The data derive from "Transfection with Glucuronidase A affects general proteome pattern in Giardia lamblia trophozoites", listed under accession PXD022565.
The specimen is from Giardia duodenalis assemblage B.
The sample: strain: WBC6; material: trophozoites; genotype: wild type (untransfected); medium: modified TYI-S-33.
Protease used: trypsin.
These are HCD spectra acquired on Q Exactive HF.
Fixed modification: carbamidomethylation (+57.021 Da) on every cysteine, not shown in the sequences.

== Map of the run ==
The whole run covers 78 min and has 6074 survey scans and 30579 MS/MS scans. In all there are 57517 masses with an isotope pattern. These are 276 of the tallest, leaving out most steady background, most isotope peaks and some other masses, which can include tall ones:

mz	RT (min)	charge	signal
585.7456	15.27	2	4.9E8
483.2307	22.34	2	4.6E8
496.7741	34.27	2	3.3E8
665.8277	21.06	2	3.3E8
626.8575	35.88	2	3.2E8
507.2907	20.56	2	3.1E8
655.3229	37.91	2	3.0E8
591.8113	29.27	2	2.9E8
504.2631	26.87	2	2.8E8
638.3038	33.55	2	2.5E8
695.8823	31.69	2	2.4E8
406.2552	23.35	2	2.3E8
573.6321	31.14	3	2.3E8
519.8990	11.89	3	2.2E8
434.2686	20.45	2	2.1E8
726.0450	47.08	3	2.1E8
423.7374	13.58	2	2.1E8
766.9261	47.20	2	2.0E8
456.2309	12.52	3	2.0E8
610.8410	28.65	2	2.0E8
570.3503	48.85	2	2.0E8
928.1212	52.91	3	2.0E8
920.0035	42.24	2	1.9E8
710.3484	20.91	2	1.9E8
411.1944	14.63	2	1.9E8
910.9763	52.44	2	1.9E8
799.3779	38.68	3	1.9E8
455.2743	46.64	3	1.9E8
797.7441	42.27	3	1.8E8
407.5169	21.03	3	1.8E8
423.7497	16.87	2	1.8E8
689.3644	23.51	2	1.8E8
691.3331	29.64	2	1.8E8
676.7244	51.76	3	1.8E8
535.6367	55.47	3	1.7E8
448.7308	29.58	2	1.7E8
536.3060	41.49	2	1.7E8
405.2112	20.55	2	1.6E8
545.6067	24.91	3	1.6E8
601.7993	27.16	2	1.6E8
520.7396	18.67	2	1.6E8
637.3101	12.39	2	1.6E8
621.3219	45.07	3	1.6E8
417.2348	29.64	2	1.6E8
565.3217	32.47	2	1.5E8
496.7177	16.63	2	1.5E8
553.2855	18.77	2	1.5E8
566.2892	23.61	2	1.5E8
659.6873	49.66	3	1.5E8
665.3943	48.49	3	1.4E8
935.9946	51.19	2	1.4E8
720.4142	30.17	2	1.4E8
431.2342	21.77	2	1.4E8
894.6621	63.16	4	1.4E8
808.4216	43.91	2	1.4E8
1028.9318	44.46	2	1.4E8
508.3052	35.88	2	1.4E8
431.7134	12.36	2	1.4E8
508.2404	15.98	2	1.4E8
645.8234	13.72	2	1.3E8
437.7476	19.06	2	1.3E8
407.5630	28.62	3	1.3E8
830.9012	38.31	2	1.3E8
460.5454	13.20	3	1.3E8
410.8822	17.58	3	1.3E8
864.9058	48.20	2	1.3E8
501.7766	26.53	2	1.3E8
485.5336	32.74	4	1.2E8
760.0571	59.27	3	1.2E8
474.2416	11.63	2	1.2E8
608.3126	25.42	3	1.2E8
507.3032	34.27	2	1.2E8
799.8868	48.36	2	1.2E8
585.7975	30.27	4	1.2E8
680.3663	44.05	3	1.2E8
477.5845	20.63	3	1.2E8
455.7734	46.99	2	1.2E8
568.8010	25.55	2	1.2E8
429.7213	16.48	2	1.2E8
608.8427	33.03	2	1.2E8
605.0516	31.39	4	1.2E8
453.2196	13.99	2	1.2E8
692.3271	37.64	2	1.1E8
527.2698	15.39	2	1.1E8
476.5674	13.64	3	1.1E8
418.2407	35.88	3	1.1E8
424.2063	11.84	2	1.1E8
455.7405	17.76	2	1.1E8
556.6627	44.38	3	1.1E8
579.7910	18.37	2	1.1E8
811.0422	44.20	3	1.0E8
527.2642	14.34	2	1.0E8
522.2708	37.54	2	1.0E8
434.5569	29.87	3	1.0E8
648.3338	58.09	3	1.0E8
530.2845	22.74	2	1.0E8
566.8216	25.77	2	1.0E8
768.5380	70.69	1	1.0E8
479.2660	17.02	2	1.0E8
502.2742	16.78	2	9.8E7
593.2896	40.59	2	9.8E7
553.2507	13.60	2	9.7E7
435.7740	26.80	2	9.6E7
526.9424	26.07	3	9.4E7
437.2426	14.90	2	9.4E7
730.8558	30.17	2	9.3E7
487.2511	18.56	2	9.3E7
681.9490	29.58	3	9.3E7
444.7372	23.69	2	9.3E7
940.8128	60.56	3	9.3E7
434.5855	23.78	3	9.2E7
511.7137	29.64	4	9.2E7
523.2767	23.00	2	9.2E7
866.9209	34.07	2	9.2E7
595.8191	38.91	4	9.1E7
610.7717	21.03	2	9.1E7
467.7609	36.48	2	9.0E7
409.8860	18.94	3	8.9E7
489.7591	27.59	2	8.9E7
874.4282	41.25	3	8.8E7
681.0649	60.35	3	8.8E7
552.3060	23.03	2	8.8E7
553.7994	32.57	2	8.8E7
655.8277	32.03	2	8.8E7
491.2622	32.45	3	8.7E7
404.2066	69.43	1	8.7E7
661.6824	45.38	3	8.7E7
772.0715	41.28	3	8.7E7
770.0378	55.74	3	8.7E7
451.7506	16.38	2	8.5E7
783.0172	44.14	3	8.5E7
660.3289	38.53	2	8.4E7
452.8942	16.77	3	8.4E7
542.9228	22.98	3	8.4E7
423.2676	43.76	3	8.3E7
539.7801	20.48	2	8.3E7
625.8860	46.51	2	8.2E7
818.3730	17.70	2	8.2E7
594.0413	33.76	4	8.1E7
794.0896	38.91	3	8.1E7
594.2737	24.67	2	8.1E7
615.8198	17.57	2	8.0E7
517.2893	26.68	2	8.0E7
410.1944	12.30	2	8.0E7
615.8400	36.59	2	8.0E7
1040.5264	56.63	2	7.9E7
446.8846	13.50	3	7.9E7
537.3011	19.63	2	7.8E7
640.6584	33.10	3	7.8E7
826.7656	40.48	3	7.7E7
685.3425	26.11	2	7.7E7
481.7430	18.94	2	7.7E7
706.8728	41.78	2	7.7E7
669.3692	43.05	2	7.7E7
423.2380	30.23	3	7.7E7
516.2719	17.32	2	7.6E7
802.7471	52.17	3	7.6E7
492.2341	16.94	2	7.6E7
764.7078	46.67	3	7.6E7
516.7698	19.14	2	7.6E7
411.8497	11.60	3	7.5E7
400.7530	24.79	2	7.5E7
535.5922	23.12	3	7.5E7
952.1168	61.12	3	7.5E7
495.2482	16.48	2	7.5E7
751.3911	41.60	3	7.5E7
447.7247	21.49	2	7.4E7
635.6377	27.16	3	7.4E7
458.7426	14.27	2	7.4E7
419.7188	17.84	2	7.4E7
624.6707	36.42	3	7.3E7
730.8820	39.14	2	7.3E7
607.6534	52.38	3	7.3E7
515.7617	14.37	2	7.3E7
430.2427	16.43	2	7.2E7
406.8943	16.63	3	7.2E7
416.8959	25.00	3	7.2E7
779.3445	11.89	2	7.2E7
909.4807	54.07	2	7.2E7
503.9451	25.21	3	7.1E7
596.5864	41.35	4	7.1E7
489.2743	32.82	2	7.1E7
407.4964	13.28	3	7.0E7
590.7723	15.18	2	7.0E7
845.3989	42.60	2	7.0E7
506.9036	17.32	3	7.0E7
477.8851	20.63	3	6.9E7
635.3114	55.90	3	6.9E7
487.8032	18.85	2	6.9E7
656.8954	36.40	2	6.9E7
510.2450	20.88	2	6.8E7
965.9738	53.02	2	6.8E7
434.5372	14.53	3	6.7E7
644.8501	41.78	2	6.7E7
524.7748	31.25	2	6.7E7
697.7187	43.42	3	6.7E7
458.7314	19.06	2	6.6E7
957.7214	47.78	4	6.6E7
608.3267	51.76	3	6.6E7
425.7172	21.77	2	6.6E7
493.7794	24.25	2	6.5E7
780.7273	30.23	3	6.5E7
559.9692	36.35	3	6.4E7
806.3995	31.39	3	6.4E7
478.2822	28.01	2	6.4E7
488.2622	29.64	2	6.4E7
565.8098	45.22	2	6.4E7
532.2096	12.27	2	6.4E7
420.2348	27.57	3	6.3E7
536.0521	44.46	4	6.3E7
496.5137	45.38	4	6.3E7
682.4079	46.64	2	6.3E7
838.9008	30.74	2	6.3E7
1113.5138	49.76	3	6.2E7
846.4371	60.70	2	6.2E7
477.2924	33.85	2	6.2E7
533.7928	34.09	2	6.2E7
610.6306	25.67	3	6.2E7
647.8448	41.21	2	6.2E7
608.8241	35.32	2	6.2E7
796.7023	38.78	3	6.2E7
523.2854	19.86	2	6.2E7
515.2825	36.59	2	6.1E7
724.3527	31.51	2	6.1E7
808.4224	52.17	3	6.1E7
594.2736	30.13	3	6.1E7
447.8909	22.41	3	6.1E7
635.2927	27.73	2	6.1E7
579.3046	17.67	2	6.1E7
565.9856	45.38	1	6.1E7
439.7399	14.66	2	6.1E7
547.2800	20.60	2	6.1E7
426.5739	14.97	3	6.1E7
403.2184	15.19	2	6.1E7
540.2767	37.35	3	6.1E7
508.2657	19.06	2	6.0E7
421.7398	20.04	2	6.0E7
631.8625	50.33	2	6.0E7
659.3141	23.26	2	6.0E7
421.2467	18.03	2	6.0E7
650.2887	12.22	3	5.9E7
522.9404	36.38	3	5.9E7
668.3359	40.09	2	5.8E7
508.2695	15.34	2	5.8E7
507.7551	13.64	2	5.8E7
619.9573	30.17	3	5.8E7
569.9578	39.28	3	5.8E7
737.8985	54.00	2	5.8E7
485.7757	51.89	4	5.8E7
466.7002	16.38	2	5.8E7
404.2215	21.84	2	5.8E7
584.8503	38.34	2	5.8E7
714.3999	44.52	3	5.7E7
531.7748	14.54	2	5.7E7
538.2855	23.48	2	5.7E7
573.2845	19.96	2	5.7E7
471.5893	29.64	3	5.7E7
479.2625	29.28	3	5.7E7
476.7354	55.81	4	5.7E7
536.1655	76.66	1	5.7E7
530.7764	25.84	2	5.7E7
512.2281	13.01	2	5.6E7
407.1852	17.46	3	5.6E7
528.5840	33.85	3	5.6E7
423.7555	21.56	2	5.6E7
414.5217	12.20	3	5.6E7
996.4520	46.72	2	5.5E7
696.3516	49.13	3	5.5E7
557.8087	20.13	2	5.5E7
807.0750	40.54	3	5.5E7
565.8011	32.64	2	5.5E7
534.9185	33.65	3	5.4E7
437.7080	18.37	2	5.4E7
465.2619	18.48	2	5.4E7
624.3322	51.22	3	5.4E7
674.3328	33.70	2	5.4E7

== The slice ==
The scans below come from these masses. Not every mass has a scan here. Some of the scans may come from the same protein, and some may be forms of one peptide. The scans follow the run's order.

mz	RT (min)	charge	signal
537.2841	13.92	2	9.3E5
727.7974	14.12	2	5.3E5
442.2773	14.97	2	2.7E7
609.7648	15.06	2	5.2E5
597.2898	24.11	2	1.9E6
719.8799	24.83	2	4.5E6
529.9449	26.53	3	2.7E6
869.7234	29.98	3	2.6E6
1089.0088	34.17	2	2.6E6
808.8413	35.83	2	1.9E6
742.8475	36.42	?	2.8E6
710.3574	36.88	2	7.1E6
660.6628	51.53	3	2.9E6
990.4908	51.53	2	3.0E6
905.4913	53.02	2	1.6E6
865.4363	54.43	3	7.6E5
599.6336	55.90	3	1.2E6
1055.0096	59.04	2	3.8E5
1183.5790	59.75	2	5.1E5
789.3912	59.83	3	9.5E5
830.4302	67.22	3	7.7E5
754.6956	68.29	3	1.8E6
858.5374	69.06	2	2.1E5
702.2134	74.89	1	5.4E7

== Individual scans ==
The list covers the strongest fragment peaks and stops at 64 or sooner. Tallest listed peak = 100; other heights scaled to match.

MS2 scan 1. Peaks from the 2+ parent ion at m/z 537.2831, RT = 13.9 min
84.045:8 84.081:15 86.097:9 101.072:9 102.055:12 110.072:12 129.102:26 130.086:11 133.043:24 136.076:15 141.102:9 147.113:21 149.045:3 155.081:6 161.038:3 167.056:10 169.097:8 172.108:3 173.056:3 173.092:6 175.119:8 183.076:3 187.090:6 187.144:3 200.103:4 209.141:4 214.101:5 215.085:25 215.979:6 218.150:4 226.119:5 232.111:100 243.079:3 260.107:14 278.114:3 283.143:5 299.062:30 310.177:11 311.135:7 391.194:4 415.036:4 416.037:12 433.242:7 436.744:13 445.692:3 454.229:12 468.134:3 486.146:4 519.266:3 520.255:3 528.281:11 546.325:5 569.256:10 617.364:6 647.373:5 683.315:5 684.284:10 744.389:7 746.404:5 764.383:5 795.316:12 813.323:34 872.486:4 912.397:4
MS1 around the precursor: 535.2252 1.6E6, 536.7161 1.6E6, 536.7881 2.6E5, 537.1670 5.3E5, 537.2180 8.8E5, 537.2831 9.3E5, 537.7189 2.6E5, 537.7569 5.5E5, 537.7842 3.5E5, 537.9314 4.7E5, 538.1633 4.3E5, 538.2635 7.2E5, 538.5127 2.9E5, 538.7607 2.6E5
Rank 1: QAQEALSQAK, probability 0.99
Explained peaks:
147.11,y(1)
218.15,y(2)
433.24,y(4)
546.33,y(5)
617.36,y(6)
746.40,y(7)
200.10,b(2)
129.10,y(1)-H2O
130.09,y(1)-NH3
183.08,b(2)-NH3
311.14,b(3)-NH3
101.07,a(1)
172.11,a(2)
528.28,precursor-H2O²⁺
84.05,immonium E-H2O
84.08,immonium K-NH3
86.10,immonium L/I
102.06,immonium E
Another precursor seems to contribute: CVEDDGSYK, charge 2, m/z 536.72; its peaks: b(2) 260.11, y(2) 310.18, y(4) 454.23, y(5) 569.26, y(6) 684.28, y(7) 813.32, y(8) 912.40

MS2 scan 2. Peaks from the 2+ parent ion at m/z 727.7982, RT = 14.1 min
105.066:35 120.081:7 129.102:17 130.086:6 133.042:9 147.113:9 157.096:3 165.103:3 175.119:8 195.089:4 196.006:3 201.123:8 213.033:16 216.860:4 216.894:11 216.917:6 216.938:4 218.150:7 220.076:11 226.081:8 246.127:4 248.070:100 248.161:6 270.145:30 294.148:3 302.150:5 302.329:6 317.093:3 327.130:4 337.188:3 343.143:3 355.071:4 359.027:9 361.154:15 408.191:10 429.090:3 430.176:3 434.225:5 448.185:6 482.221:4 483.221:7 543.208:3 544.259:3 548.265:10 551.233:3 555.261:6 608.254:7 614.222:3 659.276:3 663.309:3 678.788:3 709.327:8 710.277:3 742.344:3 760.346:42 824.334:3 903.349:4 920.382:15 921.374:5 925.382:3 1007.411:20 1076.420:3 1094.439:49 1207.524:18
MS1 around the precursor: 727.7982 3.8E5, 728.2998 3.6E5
Rank 1: SCISSCPDNSEAK, probability 0.99
Explained peaks:
147.11,y(1)
218.15,y(2)
434.23,y(4)
548.27,y(5)
760.35,y(7)
920.38,y(8)
1007.41,y(9)
1094.44,y(10)
1207.52,y(11)
248.07,b(2)
361.15,b(3)
448.19,b(4)
129.10,y(1)-H2O
130.09,y(1)-NH3
201.12,y(2)-NH3
903.35,y(8)-NH3
1076.42,y(10)-H2O
343.14,b(3)-H2O
430.18,b(4)-H2O
220.08,a(2)
327.13,internal PDN
133.04,immonium C(cam)

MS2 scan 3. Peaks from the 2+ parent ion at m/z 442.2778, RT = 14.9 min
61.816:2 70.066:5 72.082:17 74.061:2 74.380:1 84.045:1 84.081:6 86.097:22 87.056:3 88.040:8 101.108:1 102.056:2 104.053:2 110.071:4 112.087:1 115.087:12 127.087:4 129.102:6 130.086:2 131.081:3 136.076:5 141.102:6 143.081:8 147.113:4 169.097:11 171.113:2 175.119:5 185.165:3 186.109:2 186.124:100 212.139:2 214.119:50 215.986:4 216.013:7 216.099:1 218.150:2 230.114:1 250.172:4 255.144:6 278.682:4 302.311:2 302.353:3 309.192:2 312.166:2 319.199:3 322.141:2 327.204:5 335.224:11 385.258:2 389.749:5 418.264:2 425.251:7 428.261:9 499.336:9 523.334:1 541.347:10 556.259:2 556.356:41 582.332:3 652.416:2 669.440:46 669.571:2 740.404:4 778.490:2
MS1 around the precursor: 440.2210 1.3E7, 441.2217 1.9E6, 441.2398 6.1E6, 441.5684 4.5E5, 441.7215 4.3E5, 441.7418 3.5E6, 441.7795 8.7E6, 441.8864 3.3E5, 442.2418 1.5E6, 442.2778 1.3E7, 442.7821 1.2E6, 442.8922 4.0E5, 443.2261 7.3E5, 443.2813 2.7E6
Rank 1: NVIGPVRK picked at isotope +1, probability 0.85
Explained peaks:
147.11,y(1)
499.34,y(4)
250.17,y(4)²⁺
556.36,y(5)
278.68,y(5)²⁺
669.44,y(6)
335.22,y(6)²⁺
214.12,b(2)
327.20,b(3)
129.10,y(1)-H2O
130.09,y(1)-NH3
385.26,y(3)-NH3
652.42,y(6)-NH3
309.19,b(3)-H2O
87.06,a(1)
186.12,a(2)
171.11,internal IG
70.07,immonium P
72.08,immonium V
84.08,immonium K-NH3
86.10,immonium L/I
101.11,immonium K
112.09,immonium R-NH3

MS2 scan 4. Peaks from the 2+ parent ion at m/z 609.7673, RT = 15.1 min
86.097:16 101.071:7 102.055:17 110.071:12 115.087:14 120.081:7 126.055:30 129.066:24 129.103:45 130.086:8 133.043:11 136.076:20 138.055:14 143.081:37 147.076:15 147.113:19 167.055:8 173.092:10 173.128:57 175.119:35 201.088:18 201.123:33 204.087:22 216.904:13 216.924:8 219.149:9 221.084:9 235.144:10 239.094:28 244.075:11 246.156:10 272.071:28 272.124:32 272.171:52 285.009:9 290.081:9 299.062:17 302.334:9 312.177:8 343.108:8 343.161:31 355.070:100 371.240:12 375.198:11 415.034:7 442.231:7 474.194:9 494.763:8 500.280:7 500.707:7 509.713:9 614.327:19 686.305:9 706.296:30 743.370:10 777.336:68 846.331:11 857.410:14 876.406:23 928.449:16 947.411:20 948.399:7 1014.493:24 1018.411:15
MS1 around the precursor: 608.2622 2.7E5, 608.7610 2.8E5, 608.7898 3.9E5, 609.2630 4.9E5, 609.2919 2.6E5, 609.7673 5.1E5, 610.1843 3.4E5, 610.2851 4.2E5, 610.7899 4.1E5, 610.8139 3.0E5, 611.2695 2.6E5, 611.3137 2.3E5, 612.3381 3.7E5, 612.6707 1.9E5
Rank 1: ECANENEVPR picked at isotope +1, probability 0.90
Explained peaks:
175.12,y(1)
272.17,y(2)
371.24,y(3)
500.28,y(4)
614.33,y(5)
743.37,y(6)
857.41,y(7)
928.45,y(8)
290.08,b(2)
272.07,b(2)-H2O
343.11,b(3)-H2O
102.06,a(1)
133.04,immonium C(cam)
Another precursor seems to contribute: AAEAVASEDEAR, charge 2, m/z 609.78; its peaks: b(2) 143.08, y(2) 246.16, b(3) 272.12, b(4) 343.16, y(3) 375.20, b(5) 442.23, y(6) 706.30, y(7) 777.34, y(8) 876.41

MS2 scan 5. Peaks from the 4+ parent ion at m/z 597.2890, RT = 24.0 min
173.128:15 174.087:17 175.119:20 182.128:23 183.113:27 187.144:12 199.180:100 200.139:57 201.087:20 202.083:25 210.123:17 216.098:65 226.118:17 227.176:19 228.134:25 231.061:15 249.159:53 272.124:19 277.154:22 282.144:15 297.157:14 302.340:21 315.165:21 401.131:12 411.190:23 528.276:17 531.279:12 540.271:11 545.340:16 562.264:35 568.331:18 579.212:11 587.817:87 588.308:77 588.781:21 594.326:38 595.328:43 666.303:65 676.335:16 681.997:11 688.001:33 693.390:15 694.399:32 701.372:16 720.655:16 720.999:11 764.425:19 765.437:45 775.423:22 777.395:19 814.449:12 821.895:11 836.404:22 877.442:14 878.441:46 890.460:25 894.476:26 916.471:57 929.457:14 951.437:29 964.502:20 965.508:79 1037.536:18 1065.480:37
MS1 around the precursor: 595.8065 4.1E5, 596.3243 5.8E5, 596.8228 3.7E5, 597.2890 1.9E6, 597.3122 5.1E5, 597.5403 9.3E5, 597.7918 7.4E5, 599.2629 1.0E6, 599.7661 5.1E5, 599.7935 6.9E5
Rank 1: unassigned

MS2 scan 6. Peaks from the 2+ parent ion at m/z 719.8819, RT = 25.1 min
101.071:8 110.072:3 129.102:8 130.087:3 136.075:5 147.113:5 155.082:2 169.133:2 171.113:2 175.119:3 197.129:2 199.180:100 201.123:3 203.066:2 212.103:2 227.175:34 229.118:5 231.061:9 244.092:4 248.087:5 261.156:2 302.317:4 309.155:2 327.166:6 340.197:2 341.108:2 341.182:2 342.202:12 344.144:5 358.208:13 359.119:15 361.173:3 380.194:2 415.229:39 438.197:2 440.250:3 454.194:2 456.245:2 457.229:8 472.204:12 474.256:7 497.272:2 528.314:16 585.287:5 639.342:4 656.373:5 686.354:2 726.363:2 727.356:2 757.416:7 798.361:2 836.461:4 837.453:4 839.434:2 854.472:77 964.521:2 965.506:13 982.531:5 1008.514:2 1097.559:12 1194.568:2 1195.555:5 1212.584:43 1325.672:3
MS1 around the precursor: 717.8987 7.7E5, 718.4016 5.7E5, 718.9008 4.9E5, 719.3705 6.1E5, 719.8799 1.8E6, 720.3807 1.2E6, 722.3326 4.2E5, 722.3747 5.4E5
Rank 1: IIDDQPTQLGPNK, probability 0.99
Explained peaks:
147.11,y(1)
261.16,y(2)
358.21,y(3)
415.23,y(4)
528.31,y(5)
656.37,y(6)
757.42,y(7)
854.47,y(8)
982.53,y(9)
1097.56,y(10)
1212.58,y(11)
1325.67,y(12)
227.18,b(2)
342.20,b(3)
457.23,b(4)
585.29,b(5)
129.10,y(1)-H2O
130.09,y(1)-NH3
340.20,y(3)-H2O
341.18,y(3)-NH3
639.34,y(6)-NH3
836.46,y(8)-H2O
837.45,y(8)-NH3
964.52,y(9)-H2O
965.51,y(9)-NH3
1194.57,y(11)-H2O
1195.56,y(11)-NH3
199.18,a(2)
155.08,internal GP
171.11,internal LG
201.12,internal ID-CO
203.07,internal DD-CO
212.10,internal PN
229.12,internal ID
231.06,internal DD
244.09,internal DQ
309.16,internal QPT-H2O
327.17,internal QPT
344.14,internal IDD
359.12,internal DDQ
440.25,internal PTQL
472.20,internal IDDQ
497.27,internal PTQLG
101.07,immonium Q

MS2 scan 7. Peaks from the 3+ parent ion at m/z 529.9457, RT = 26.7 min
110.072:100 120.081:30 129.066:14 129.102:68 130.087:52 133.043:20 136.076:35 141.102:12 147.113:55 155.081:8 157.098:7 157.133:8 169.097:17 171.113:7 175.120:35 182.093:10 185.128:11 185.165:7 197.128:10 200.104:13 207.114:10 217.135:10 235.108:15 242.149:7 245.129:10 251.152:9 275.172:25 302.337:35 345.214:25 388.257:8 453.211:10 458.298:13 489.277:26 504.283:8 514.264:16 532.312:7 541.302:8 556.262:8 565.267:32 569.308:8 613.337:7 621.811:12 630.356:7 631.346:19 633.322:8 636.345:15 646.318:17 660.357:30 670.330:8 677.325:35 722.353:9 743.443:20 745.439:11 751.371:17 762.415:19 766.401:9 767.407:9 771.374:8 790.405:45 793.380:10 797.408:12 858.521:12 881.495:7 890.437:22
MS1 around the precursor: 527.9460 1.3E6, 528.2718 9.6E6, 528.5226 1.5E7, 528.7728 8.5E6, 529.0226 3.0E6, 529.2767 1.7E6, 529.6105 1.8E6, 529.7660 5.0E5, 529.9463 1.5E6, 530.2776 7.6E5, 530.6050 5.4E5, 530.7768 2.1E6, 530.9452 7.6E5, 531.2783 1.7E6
Rank 1: DRIEYIHSDLPTK picked at isotope +1, probability 0.99
Protein: Uncharacterized protein (QR46_1097, A0A132NXU5)
Explained peaks:
147.11,y(1)
345.21,y(3)
458.30,y(4)
660.36,y(6)
797.41,y(7)
514.26,b(4)
677.33,b(5)
790.41,b(6)
565.27,b(9)²⁺
621.81,b(10)²⁺
670.33,b(11)²⁺
129.10,y(1)-H2O
130.09,y(1)-NH3
556.26,b(9)-H2O²⁺
762.42,a(6)
251.15,internal IH
453.21,internal IHSD
110.07,immonium H
136.08,immonium Y

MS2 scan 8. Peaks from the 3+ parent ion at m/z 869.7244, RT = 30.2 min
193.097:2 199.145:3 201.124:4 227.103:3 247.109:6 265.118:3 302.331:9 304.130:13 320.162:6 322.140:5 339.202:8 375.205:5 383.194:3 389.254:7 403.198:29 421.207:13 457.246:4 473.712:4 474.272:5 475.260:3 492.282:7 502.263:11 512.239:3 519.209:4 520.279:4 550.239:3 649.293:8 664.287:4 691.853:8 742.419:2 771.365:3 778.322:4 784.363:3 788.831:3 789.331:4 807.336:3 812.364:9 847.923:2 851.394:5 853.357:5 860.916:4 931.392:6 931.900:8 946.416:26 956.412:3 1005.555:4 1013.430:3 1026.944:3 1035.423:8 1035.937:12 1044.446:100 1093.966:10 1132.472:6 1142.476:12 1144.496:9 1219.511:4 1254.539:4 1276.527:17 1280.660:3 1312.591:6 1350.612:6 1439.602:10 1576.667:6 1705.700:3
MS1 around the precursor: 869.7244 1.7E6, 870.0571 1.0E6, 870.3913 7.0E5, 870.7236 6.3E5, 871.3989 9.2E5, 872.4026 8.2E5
Rank 1: VGYTVPEGVEHYGSGEPANNGTCGR, probability 0.99
Explained peaks:
247.11,y(4)²⁺
550.24,y(5)
664.29,y(6)
778.32,y(7)
946.42,y(9)
473.71,y(9)²⁺
1132.47,y(11)
1219.51,y(12)
1276.53,y(13)
1439.60,y(14)
1576.67,y(15)
788.83,y(15)²⁺
1705.70,y(16)
853.36,y(16)²⁺
931.39,y(18)²⁺
1044.45,y(20)²⁺
1093.97,y(21)²⁺
1144.50,y(22)²⁺
1254.54,y(24)²⁺
320.16,b(3)
421.21,b(4)
520.28,b(5)
1035.42,y(20)-H2O²⁺
1035.94,y(20)-NH3²⁺
403.20,b(4)-H2O
502.26,b(5)-H2O
492.28,a(5)
201.12,internal TV
227.10,internal PE
265.12,internal YT
304.13,internal GYT-H2O
322.14,internal GYT
383.19,internal VPEG
649.29,internal PEGVEH
789.33,y(15)²⁺+i
931.90,y(18)²⁺+i

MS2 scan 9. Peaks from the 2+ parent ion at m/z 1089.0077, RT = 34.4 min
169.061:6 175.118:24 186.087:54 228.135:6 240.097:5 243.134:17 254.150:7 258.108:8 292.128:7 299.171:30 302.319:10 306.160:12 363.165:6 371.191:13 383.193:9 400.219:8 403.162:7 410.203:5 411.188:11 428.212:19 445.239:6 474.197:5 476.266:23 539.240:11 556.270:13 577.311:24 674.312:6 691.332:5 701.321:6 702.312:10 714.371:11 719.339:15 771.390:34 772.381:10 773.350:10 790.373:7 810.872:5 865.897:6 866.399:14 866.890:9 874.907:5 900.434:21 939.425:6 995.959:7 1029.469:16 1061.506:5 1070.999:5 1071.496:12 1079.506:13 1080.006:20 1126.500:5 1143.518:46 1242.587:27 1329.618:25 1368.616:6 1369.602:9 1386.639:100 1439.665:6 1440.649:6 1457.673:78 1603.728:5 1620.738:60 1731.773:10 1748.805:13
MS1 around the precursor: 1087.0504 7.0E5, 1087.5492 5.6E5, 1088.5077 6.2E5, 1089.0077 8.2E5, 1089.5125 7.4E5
Rank 1: ANLEQYAGSVNEEGHTGLMR picked at isotope +1, probability 0.90
Explained peaks:
175.12,y(1)
306.16,y(2)
476.27,y(4)
577.31,y(5)
714.37,y(6)
771.39,y(7)
900.43,y(8)
1029.47,y(9)
1143.52,y(10)
1242.59,y(11)
1329.62,y(12)
1386.64,y(13)
1457.67,y(14)
1620.74,y(15)
810.87,y(15)²⁺
1748.81,y(16)
874.91,y(16)²⁺
939.43,y(17)²⁺
995.96,y(18)²⁺
186.09,b(2)
299.17,b(3)
428.21,b(4)
556.27,b(5)
719.34,b(6)
790.37,b(7)
1126.50,y(10)-NH3
1369.60,y(13)-NH3
1439.67,y(14)-H2O
1440.65,y(14)-NH3
1731.77,y(16)-NH3
865.90,y(16)-H2O²⁺
169.06,b(2)-NH3
410.20,b(4)-H2O
411.19,b(4)-NH3
539.24,b(5)-NH3
701.32,b(6)-H2O
702.31,b(6)-NH3
773.35,b(7)-NH3
400.22,a(4)
1079.51,precursor-H2O²⁺
228.14,internal NL
240.10,internal EQ-H2O
243.13,internal LE
258.11,internal EQ
292.13,internal QY
363.17,internal QYA
371.19,internal LEQ
866.40,y(16)-H2O²⁺+i
1080.01,precursor-H2O²⁺+i

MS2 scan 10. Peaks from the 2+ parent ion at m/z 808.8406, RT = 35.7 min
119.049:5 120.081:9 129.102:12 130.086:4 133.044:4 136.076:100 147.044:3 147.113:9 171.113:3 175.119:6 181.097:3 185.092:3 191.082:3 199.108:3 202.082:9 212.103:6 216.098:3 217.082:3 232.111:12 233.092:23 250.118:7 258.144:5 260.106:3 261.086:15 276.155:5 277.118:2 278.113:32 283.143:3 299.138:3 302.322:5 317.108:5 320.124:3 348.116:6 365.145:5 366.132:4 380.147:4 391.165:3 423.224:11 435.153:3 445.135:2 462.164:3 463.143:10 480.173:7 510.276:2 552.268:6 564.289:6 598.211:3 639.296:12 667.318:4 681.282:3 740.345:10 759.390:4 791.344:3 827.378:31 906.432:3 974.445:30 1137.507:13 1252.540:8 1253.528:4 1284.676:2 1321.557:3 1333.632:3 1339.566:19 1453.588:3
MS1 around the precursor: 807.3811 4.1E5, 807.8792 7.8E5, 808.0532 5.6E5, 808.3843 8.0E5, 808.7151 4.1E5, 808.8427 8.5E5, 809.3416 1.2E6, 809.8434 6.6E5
Rank 1: YNSDYFSTSEFEK, probability 0.99
Protein: Uncharacterized protein (QR46_1097, A0A132NXU5)
Explained peaks:
147.11,y(1)
276.16,y(2)
423.22,y(3)
552.27,y(4)
639.30,y(5)
740.35,y(6)
827.38,y(7)
974.45,y(8)
1137.51,y(9)
1252.54,y(10)
1339.57,y(11)
278.11,b(2)
365.15,b(3)
480.17,b(4)
129.10,y(1)-H2O
130.09,y(1)-NH3
258.14,y(2)-H2O
1321.56,y(11)-H2O
260.11,b(2)-H2O
261.09,b(2)-NH3
348.12,b(3)-NH3
462.16,b(4)-H2O
463.14,b(4)-NH3
250.12,a(2)
202.08,internal NS
217.08,internal SE
277.12,internal EF
317.11,internal NSD
366.13,internal SDY
120.08,immonium F
136.08,immonium Y

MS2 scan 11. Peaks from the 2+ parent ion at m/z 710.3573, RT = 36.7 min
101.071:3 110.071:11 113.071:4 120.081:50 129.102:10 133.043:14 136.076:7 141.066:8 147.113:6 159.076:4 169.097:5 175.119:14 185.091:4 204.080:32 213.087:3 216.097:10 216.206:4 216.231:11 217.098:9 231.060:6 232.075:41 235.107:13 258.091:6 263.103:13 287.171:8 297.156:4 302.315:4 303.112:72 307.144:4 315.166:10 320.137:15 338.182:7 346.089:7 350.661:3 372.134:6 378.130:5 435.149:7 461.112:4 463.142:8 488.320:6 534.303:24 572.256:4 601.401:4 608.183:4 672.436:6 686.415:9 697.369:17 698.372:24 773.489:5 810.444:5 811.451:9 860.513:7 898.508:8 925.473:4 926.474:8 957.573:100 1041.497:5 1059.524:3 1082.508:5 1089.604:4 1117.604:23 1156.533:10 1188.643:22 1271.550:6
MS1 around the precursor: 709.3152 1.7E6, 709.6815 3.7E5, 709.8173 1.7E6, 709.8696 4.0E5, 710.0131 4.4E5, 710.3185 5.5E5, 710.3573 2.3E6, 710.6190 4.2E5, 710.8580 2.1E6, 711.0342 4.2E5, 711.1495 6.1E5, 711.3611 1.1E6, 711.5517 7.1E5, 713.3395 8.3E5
Rank 1: CAACPSTAISILR, probability 0.99
Protein: Thioredoxin domain-containing protein (QR46_0047, A0A132P0Q2)
Explained peaks:
175.12,y(1)
488.32,y(4)
601.40,y(5)
672.44,y(6)
773.49,y(7)
860.51,y(8)
957.57,y(9)
1117.60,y(10)
1188.64,y(11)
232.08,b(2)
303.11,b(3)
463.14,b(4)
133.04,a(1)
204.08,a(2)
435.15,a(4)
185.09,internal PS
258.09,internal CP
Another precursor seems to contribute: FDDDDIYPVYR, charge 2, m/z 709.32; its peaks: b(2) 263.10, y(2) 338.18, b(3) 378.13, y(4) 534.30, b(5) 608.18, y(5) 697.37, y(6) 810.44, y(7) 925.47

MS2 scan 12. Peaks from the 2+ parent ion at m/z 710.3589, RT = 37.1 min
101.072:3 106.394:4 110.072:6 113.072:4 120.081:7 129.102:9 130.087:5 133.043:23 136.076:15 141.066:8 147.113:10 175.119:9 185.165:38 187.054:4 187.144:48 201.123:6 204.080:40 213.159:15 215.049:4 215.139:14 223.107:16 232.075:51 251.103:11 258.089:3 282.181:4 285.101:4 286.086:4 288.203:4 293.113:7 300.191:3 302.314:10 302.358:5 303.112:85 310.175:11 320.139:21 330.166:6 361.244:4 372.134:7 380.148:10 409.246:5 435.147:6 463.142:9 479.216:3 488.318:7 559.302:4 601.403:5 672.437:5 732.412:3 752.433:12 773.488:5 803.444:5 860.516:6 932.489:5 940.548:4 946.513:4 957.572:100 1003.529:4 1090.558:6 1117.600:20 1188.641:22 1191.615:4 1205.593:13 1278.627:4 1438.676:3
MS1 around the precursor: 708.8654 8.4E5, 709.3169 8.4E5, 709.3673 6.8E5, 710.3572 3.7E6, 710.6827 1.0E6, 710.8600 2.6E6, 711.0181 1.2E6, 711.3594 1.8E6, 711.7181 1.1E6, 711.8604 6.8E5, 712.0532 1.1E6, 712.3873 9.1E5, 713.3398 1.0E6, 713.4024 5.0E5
Same precursor as scan 11 and at about the same time. The peaks in common include that scan's y(4), y(5), y(6), y(7), y(8), y(9), y(10) and y(11).
Rank 1: CAACPSTAISILR, probability 0.99
Protein: Thioredoxin domain-containing protein (QR46_0047, A0A132P0Q2)
Explained peaks:
175.12,y(1)
288.20,y(2)
488.32,y(4)
601.40,y(5)
672.44,y(6)
773.49,y(7)
860.52,y(8)
957.57,y(9)
1117.60,y(10)
559.30,y(10)²⁺
1188.64,y(11)
232.08,b(2)
303.11,b(3)
463.14,b(4)
940.55,y(9)-NH3
285.10,b(3)-H2O
133.04,a(1)
204.08,a(2)
435.15,a(4)
201.12,internal IS
258.09,internal CP

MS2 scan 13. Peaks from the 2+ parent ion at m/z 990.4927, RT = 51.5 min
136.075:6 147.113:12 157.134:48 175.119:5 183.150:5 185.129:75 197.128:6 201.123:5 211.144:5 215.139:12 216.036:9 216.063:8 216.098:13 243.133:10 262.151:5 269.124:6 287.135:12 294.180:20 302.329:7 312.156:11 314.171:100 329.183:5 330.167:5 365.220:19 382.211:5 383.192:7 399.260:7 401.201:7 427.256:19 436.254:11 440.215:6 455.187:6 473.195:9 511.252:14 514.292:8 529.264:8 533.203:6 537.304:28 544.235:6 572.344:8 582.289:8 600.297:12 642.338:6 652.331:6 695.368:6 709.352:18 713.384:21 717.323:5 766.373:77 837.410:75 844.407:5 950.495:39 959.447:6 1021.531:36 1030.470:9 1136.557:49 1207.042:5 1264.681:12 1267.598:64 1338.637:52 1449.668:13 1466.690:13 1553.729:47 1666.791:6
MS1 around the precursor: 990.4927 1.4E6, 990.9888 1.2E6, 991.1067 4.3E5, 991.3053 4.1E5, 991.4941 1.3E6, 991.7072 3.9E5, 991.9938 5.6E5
Rank 1: AIEISQAMDALAGGDTAAFK, probability 0.99
Explained peaks:
147.11,y(1)
294.18,y(2)
365.22,y(3)
436.25,y(4)
537.30,y(5)
652.33,y(6)
709.35,y(7)
766.37,y(8)
837.41,y(9)
950.50,y(10)
1021.53,y(11)
1136.56,y(12)
1267.60,y(13)
1338.64,y(14)
1466.69,y(15)
1553.73,y(16)
185.13,b(2)
314.17,b(3)
427.26,b(4)
514.29,b(5)
713.38,b(7)
959.45,b(9)
1449.67,y(15)-NH3
695.37,b(7)-H2O
157.13,a(2)
399.26,a(4)
201.12,internal IS
215.14,internal IE-CO
216.10,internal SQ
243.13,internal IE
269.12,internal SQA-H2O
287.14,internal SQA
312.16,internal EIS-H2O
329.18,internal ISQ
330.17,internal EIS

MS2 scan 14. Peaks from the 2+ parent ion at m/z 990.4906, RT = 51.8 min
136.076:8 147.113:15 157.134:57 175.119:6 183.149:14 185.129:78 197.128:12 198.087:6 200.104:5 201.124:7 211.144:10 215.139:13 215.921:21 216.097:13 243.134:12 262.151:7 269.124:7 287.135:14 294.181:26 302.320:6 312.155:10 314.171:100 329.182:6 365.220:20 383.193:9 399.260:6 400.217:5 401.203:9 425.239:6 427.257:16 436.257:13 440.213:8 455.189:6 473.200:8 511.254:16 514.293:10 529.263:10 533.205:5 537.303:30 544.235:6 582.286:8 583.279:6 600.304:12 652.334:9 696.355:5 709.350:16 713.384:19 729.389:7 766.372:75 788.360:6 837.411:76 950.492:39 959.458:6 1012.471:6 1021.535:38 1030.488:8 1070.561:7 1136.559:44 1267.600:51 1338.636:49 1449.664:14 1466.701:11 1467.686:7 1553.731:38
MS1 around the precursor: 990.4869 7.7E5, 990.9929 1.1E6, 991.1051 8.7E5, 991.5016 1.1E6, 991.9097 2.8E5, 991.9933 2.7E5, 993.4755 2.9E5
Same precursor as scan 13 and at about the same time. Shared peaks include that scan's y(9), y(10), y(11), y(12), y(13), y(14), y(15) and y(16).
Rank 1: AIEISQAMDALAGGDTAAFK, probability 0.99
Explained peaks:
147.11,y(1)
294.18,y(2)
365.22,y(3)
436.26,y(4)
537.30,y(5)
652.33,y(6)
709.35,y(7)
766.37,y(8)
837.41,y(9)
950.49,y(10)
1021.54,y(11)
1136.56,y(12)
1267.60,y(13)
1338.64,y(14)
1466.70,y(15)
1553.73,y(16)
185.13,b(2)
314.17,b(3)
427.26,b(4)
514.29,b(5)
713.38,b(7)
959.46,b(9)
1030.49,b(10)
1449.66,y(15)-NH3
696.36,b(7)-NH3
1012.47,b(10)-H2O
157.13,a(2)
399.26,a(4)
198.09,internal SQ-H2O
200.10,internal QA
201.12,internal IS
215.14,internal IE-CO
216.10,internal SQ
243.13,internal IE
269.12,internal SQA-H2O
287.14,internal SQA
329.18,internal ISQ
400.22,internal ISQA

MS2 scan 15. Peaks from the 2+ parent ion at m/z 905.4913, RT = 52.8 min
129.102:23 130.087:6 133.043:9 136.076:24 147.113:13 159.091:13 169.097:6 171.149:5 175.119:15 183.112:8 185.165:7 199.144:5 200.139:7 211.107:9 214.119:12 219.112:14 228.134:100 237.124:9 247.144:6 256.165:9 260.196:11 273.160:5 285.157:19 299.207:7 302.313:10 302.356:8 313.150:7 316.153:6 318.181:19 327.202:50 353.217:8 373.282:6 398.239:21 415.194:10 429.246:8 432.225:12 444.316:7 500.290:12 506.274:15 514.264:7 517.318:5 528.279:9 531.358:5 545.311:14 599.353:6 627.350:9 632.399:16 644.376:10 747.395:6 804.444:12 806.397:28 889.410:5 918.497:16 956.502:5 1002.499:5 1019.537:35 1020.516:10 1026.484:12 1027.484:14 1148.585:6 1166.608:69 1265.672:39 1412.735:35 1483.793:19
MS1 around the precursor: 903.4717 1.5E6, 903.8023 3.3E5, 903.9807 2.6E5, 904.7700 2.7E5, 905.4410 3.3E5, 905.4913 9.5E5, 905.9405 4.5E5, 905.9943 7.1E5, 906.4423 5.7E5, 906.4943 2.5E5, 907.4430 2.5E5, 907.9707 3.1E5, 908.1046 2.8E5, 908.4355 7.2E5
Rank 1: LNVAFVFTNGDTSAILK, probability 0.99
Explained peaks:
147.11,y(1)
260.20,y(2)
373.28,y(3)
444.32,y(4)
531.36,y(5)
632.40,y(6)
804.44,y(8)
918.50,y(9)
1019.54,y(10)
1166.61,y(11)
1265.67,y(12)
1412.74,y(13)
1483.79,y(14)
228.13,b(2)
327.20,b(3)
398.24,b(4)
545.31,b(5)
644.38,b(6)
129.10,y(1)-H2O
130.09,y(1)-NH3
1002.50,y(10)-NH3
1148.59,y(11)-H2O
211.11,b(2)-NH3
528.28,b(5)-NH3
627.35,b(6)-NH3
200.14,a(2)
299.21,a(3)
214.12,internal NV
219.11,internal AF
247.14,internal FV
285.16,internal NVA
318.18,internal VAF
432.23,internal NVAF

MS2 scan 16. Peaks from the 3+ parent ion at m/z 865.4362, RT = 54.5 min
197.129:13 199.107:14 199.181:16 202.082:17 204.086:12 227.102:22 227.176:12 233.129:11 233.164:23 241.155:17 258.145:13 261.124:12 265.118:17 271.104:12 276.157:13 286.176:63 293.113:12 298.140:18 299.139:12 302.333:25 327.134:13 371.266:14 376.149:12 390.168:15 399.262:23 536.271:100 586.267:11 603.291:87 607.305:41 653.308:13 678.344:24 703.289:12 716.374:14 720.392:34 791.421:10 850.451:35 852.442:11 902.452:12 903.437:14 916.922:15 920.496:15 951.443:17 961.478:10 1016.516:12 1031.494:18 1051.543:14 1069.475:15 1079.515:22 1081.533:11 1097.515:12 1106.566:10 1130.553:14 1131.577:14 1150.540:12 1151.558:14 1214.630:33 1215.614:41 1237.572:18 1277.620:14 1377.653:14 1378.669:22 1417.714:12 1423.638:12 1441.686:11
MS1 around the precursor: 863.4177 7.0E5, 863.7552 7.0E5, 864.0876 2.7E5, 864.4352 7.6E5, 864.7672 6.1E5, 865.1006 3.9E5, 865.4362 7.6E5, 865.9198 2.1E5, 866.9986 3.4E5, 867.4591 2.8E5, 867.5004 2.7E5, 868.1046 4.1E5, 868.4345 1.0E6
Rank 1: TALIIAAMHEYPEACSILAPYEK picked at isotope +3, probability 0.90
Protein: Protein 21.1 (QR46_2439, A0A132NU20)
Explained peaks:
276.16,y(2)
536.27,y(4)
607.31,y(5)
720.39,y(6)
920.50,y(8)
1151.56,y(10)
1377.65,y(12)
286.18,b(3)
399.26,b(4)
1051.54,b(10)
1214.63,b(11)
258.15,y(2)-H2O
1031.49,y(18)-H2O²⁺
371.27,a(4)
298.14,internal PEA
390.17,internal EYP

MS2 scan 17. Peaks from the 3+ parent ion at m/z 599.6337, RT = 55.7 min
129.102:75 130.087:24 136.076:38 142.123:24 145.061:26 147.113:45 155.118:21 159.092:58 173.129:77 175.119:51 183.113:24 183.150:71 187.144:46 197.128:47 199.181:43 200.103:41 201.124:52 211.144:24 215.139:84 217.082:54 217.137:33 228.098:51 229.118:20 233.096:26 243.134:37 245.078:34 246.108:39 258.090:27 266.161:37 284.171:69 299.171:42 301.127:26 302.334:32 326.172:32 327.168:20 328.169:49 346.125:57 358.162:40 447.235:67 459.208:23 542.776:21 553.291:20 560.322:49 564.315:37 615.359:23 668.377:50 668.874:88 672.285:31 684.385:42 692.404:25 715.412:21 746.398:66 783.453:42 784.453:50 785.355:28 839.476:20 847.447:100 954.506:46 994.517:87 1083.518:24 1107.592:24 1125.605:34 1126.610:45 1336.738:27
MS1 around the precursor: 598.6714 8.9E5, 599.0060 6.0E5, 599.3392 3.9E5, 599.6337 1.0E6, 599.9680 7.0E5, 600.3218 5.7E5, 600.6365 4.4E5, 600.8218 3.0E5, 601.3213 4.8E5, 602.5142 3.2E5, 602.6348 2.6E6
Rank 1: SGTVTDELFTWLYHK, probability 0.99
Explained peaks:
147.11,y(1)
284.17,y(2)
447.24,y(3)
560.32,y(4)
746.40,y(5)
847.45,y(6)
994.52,y(7)
1107.59,y(8)
145.06,b(2)
246.11,b(3)
129.10,y(1)-H2O
130.09,y(1)-NH3
266.16,y(2)-H2O
228.10,b(3)-H2O
327.17,b(4)-H2O
672.29,b(7)-H2O
346.13,internal TDE
358.16,internal DEL
459.21,internal TDEL
136.08,immonium Y
159.09,immonium W

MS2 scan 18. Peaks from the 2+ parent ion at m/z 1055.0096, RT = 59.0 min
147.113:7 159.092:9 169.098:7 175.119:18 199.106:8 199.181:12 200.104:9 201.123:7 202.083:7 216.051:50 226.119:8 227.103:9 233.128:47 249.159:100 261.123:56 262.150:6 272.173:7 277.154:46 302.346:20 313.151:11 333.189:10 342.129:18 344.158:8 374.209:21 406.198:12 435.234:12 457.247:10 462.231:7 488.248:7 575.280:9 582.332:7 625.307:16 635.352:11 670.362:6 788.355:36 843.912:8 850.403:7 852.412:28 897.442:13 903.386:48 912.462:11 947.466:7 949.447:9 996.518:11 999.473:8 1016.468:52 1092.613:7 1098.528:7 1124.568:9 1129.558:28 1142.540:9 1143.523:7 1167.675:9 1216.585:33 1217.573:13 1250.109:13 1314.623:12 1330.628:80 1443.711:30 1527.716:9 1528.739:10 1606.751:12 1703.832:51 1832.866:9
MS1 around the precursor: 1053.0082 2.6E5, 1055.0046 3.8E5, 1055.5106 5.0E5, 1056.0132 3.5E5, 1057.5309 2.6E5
Rank 1: YIEPYINSLIDYYEASR, probability 0.99
Explained peaks:
175.12,y(1)
262.15,y(2)
333.19,y(3)
462.23,y(4)
788.36,y(6)
903.39,y(7)
1016.47,y(8)
1129.56,y(9)
1216.59,y(10)
1330.63,y(11)
1443.71,y(12)
1703.83,y(14)
852.41,y(14)²⁺
1832.87,y(15)
277.15,b(2)
406.20,b(3)
843.91,y(14)-NH3²⁺
249.16,a(2)
199.11,internal EP-CO
201.12,internal SL
202.08,internal NS
227.10,internal EP
233.13,internal PY-CO
261.12,internal PY
374.21,internal PYI
488.25,internal PYIN
575.28,internal PYINS

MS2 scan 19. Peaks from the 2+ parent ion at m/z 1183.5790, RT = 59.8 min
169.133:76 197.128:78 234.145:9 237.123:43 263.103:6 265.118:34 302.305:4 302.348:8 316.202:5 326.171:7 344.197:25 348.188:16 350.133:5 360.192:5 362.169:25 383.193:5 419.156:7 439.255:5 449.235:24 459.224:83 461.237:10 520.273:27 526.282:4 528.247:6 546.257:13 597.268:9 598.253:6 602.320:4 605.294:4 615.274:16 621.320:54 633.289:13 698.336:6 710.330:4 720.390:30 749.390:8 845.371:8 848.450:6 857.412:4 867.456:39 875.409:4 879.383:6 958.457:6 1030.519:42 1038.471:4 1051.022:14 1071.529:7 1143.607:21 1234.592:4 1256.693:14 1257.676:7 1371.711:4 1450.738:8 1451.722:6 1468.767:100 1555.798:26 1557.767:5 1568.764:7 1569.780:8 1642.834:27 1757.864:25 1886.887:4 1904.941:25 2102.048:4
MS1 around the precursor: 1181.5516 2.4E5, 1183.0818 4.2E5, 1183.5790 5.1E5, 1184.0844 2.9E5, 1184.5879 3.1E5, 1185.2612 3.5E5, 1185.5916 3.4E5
Rank 1: TYPVFDSSPDLLYFVTATNSK picked at isotope +1, probability 0.99
Protein: Uncharacterized protein (QR46_1097, A0A132NXU5)
Explained peaks:
234.15,y(2)
348.19,y(3)
449.24,y(4)
520.27,y(5)
621.32,y(6)
720.39,y(7)
867.46,y(8)
1030.52,y(9)
1143.61,y(10)
1256.69,y(11)
1371.71,y(12)
1468.77,y(13)
1555.80,y(14)
1642.83,y(15)
1757.86,y(16)
1904.94,y(17)
1051.02,y(19)²⁺
265.12,b(2)
362.17,b(3)
461.24,b(4)
879.38,b(8)-H2O
237.12,a(2)
169.13,internal PV-CO
197.13,internal PV
263.10,internal FD
326.17,internal PDL
344.20,internal PVF
350.13,internal FDS
360.19,internal YPV
439.26,internal PDLL
459.22,internal PVFD
546.26,internal PVFDS
602.32,internal PDLLY
633.29,internal PVFDSS
749.39,internal PDLLYF

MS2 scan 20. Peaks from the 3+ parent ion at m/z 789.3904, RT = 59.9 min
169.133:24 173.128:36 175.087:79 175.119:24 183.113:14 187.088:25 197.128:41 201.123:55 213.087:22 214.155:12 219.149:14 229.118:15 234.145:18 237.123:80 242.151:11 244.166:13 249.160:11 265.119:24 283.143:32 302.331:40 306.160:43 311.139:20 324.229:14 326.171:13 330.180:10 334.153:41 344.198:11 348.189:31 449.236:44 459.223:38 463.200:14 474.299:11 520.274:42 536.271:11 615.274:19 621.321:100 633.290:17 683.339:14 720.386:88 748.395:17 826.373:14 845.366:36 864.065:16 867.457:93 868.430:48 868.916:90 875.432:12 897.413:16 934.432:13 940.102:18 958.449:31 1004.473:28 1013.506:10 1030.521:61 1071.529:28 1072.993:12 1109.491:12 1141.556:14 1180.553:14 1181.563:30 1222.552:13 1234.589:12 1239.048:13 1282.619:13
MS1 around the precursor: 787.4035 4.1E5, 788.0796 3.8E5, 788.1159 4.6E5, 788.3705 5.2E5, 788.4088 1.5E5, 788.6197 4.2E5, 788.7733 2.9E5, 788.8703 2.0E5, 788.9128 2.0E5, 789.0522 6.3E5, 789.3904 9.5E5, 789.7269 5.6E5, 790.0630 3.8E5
Rank 1: TYPVFDSSPDLLYFVTATNSK picked at isotope +1, probability 0.99
Protein: Uncharacterized protein (QR46_1097, A0A132NXU5)
Explained peaks:
234.15,y(2)
348.19,y(3)
449.24,y(4)
520.27,y(5)
621.32,y(6)
720.39,y(7)
867.46,y(8)
1030.52,y(9)
265.12,b(2)
330.18,y(3)-H2O
237.12,a(2)
326.17,internal PDL
344.20,internal PVF
459.22,internal PVFD
633.29,internal PVFDSS

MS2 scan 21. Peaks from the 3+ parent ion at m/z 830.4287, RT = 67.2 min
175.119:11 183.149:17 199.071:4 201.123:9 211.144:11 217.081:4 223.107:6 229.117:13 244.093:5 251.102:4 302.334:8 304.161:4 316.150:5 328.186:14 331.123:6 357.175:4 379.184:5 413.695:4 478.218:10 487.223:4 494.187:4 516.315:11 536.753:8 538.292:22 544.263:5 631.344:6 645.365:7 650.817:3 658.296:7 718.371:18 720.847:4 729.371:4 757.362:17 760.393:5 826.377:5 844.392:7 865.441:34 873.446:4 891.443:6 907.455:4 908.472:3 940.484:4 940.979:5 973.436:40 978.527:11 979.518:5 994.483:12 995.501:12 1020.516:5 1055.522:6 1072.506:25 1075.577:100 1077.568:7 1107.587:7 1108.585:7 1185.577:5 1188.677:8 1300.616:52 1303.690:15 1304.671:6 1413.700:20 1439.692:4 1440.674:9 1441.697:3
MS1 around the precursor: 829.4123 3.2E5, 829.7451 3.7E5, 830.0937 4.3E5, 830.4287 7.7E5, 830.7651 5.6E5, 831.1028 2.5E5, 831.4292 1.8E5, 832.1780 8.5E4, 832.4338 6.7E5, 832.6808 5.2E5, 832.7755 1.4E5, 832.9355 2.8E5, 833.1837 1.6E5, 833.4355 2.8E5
Rank 1: RGEEWVSEVLDLPLFSDLVER picked at isotope +1, probability 0.99
Explained peaks:
175.12,y(1)
304.16,y(2)
516.32,y(4)
631.34,y(5)
718.37,y(6)
865.44,y(7)
978.53,y(8)
1075.58,y(9)
538.29,y(9)²⁺
1188.68,y(10)
1303.69,y(11)
658.30,b(5)
757.36,b(6)
379.18,b(6)²⁺
844.39,b(7)
973.44,b(8)
487.22,b(8)²⁺
1072.51,b(9)
536.75,b(9)²⁺
1185.58,b(10)
1300.62,b(11)
650.82,b(11)²⁺
1413.70,b(12)
826.38,b(7)-H2O
413.70,b(7)-H2O²⁺
478.22,b(8)-H2O²⁺
729.37,a(6)
183.15,internal LP-CO
199.07,internal SE-H2O
201.12,internal EV-CO
211.14,internal LP
217.08,internal SE
229.12,internal EV
316.15,internal VSE
328.19,internal VLD

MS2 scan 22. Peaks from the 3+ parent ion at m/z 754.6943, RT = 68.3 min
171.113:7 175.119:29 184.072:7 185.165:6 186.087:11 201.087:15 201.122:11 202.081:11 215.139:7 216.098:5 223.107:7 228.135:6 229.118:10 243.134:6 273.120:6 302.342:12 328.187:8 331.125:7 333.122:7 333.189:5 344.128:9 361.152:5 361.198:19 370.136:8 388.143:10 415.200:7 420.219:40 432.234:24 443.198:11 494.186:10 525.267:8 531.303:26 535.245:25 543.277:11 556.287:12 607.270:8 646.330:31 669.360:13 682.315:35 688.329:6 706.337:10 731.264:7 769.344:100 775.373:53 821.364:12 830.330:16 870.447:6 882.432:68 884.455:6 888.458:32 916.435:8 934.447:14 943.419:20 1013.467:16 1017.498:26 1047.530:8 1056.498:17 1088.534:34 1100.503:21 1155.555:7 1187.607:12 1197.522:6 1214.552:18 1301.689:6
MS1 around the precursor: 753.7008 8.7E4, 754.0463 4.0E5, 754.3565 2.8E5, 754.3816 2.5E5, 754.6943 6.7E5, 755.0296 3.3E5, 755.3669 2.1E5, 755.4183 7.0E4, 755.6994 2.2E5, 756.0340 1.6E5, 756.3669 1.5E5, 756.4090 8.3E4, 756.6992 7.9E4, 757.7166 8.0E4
Rank 1: unassigned

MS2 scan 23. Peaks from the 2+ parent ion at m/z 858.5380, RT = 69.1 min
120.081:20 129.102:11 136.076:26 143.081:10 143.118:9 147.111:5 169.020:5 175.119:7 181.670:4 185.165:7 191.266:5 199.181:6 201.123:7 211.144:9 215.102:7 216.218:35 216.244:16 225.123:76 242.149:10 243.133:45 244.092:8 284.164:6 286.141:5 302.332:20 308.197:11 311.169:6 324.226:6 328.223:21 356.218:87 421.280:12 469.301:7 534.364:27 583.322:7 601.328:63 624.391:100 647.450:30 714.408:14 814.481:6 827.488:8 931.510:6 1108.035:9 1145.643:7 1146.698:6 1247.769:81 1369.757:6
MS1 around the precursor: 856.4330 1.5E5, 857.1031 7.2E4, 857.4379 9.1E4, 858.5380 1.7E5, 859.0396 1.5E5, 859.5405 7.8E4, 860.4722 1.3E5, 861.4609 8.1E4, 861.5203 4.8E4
Rank 1: [+42.0106]-TVLLPPLILIPGVGGSK, probability 0.45; else [+42.0106]-TVLLPPIILIPGVGGSK, probability 0.45
The I/L forms fit the peaks equally well.
Protein: Putative Phosphatidylcholine-sterol acyltransferase/ lecithin-cholesterol acyl transferase (QR46_3553, A0A132NQV1)
Explained peaks (first sequence):
147.11,y(1)
601.33,y(7)
714.41,y(8)
827.49,y(9)
1247.77,y(13)
624.39,y(13)²⁺
243.13,b(2)
356.22,b(3)
469.30,b(4)
129.10,y(1)-H2O
583.32,y(7)-H2O
225.12,b(2)-H2O
328.22,a(3)
211.14,internal LP
308.20,internal LPP
311.17,internal PGVG
324.23,internal LLP
421.28,internal LLPP
534.36,internal PPLIL
647.45,internal PPLILI

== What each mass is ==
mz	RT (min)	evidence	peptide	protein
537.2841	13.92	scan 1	QAQEALSQAK	-
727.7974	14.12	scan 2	SCISSCPDNSEAK	-
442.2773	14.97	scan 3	NVIGPVRK picked at isotope +1	-
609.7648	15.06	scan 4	ECANENEVPR picked at isotope +1	-
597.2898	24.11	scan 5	unknown	-
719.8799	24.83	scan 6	IIDDQPTQLGPNK	-
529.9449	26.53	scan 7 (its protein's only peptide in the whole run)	DRIEYIHSDLPTK picked at isotope +1	Uncharacterized protein (A0A132NXU5) (rests on one peptide)
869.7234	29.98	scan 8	VGYTVPEGVEHYGSGEPANNGTCGR	-
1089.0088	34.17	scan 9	ANLEQYAGSVNEEGHTGLMR picked at isotope +1	-
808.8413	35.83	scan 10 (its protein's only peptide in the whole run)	YNSDYFSTSEFEK	Uncharacterized protein (A0A132NXU5) (rests on one peptide)
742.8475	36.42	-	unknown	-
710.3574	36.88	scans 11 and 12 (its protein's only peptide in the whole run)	CAACPSTAISILR	Thioredoxin domain-containing protein (A0A132P0Q2) (rests on one peptide)
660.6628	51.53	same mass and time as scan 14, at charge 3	AIEISQAMDALAGGDTAAFK	-
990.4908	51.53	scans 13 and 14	AIEISQAMDALAGGDTAAFK	-
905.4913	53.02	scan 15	LNVAFVFTNGDTSAILK	-
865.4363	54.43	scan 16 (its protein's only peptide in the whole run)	TALIIAAMHEYPEACSILAPYEK picked at isotope +3	Protein 21.1 (A0A132NU20) (rests on one peptide)
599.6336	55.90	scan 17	SGTVTDELFTWLYHK	-
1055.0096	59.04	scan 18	YIEPYINSLIDYYEASR	-
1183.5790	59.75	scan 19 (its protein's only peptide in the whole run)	TYPVFDSSPDLLYFVTATNSK picked at isotope +1	Uncharacterized protein (A0A132NXU5) (rests on one peptide)
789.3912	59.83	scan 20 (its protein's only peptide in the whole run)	TYPVFDSSPDLLYFVTATNSK picked at isotope +1	Uncharacterized protein (A0A132NXU5) (rests on one peptide)
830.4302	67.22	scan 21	RGEEWVSEVLDLPLFSDLVER picked at isotope +1	-
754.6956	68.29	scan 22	unknown	-
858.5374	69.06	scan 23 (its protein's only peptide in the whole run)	[+42.0106]-TVLLPPLILIPGVGGSK (I or L uncertain)	Putative Phosphatidylcholine-sterol acyltransferase/ lecithin-cholesterol acyl transferase (A0A132NQV1) (rests on one peptide)
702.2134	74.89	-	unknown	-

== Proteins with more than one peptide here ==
- Scans 7, 10, 19 and 20: 3 peptides of Uncharacterized protein (QR46_1097, A0A132NXU5). These scans cover residues 23-35, 315-335 and 436-448 of its 758 residues.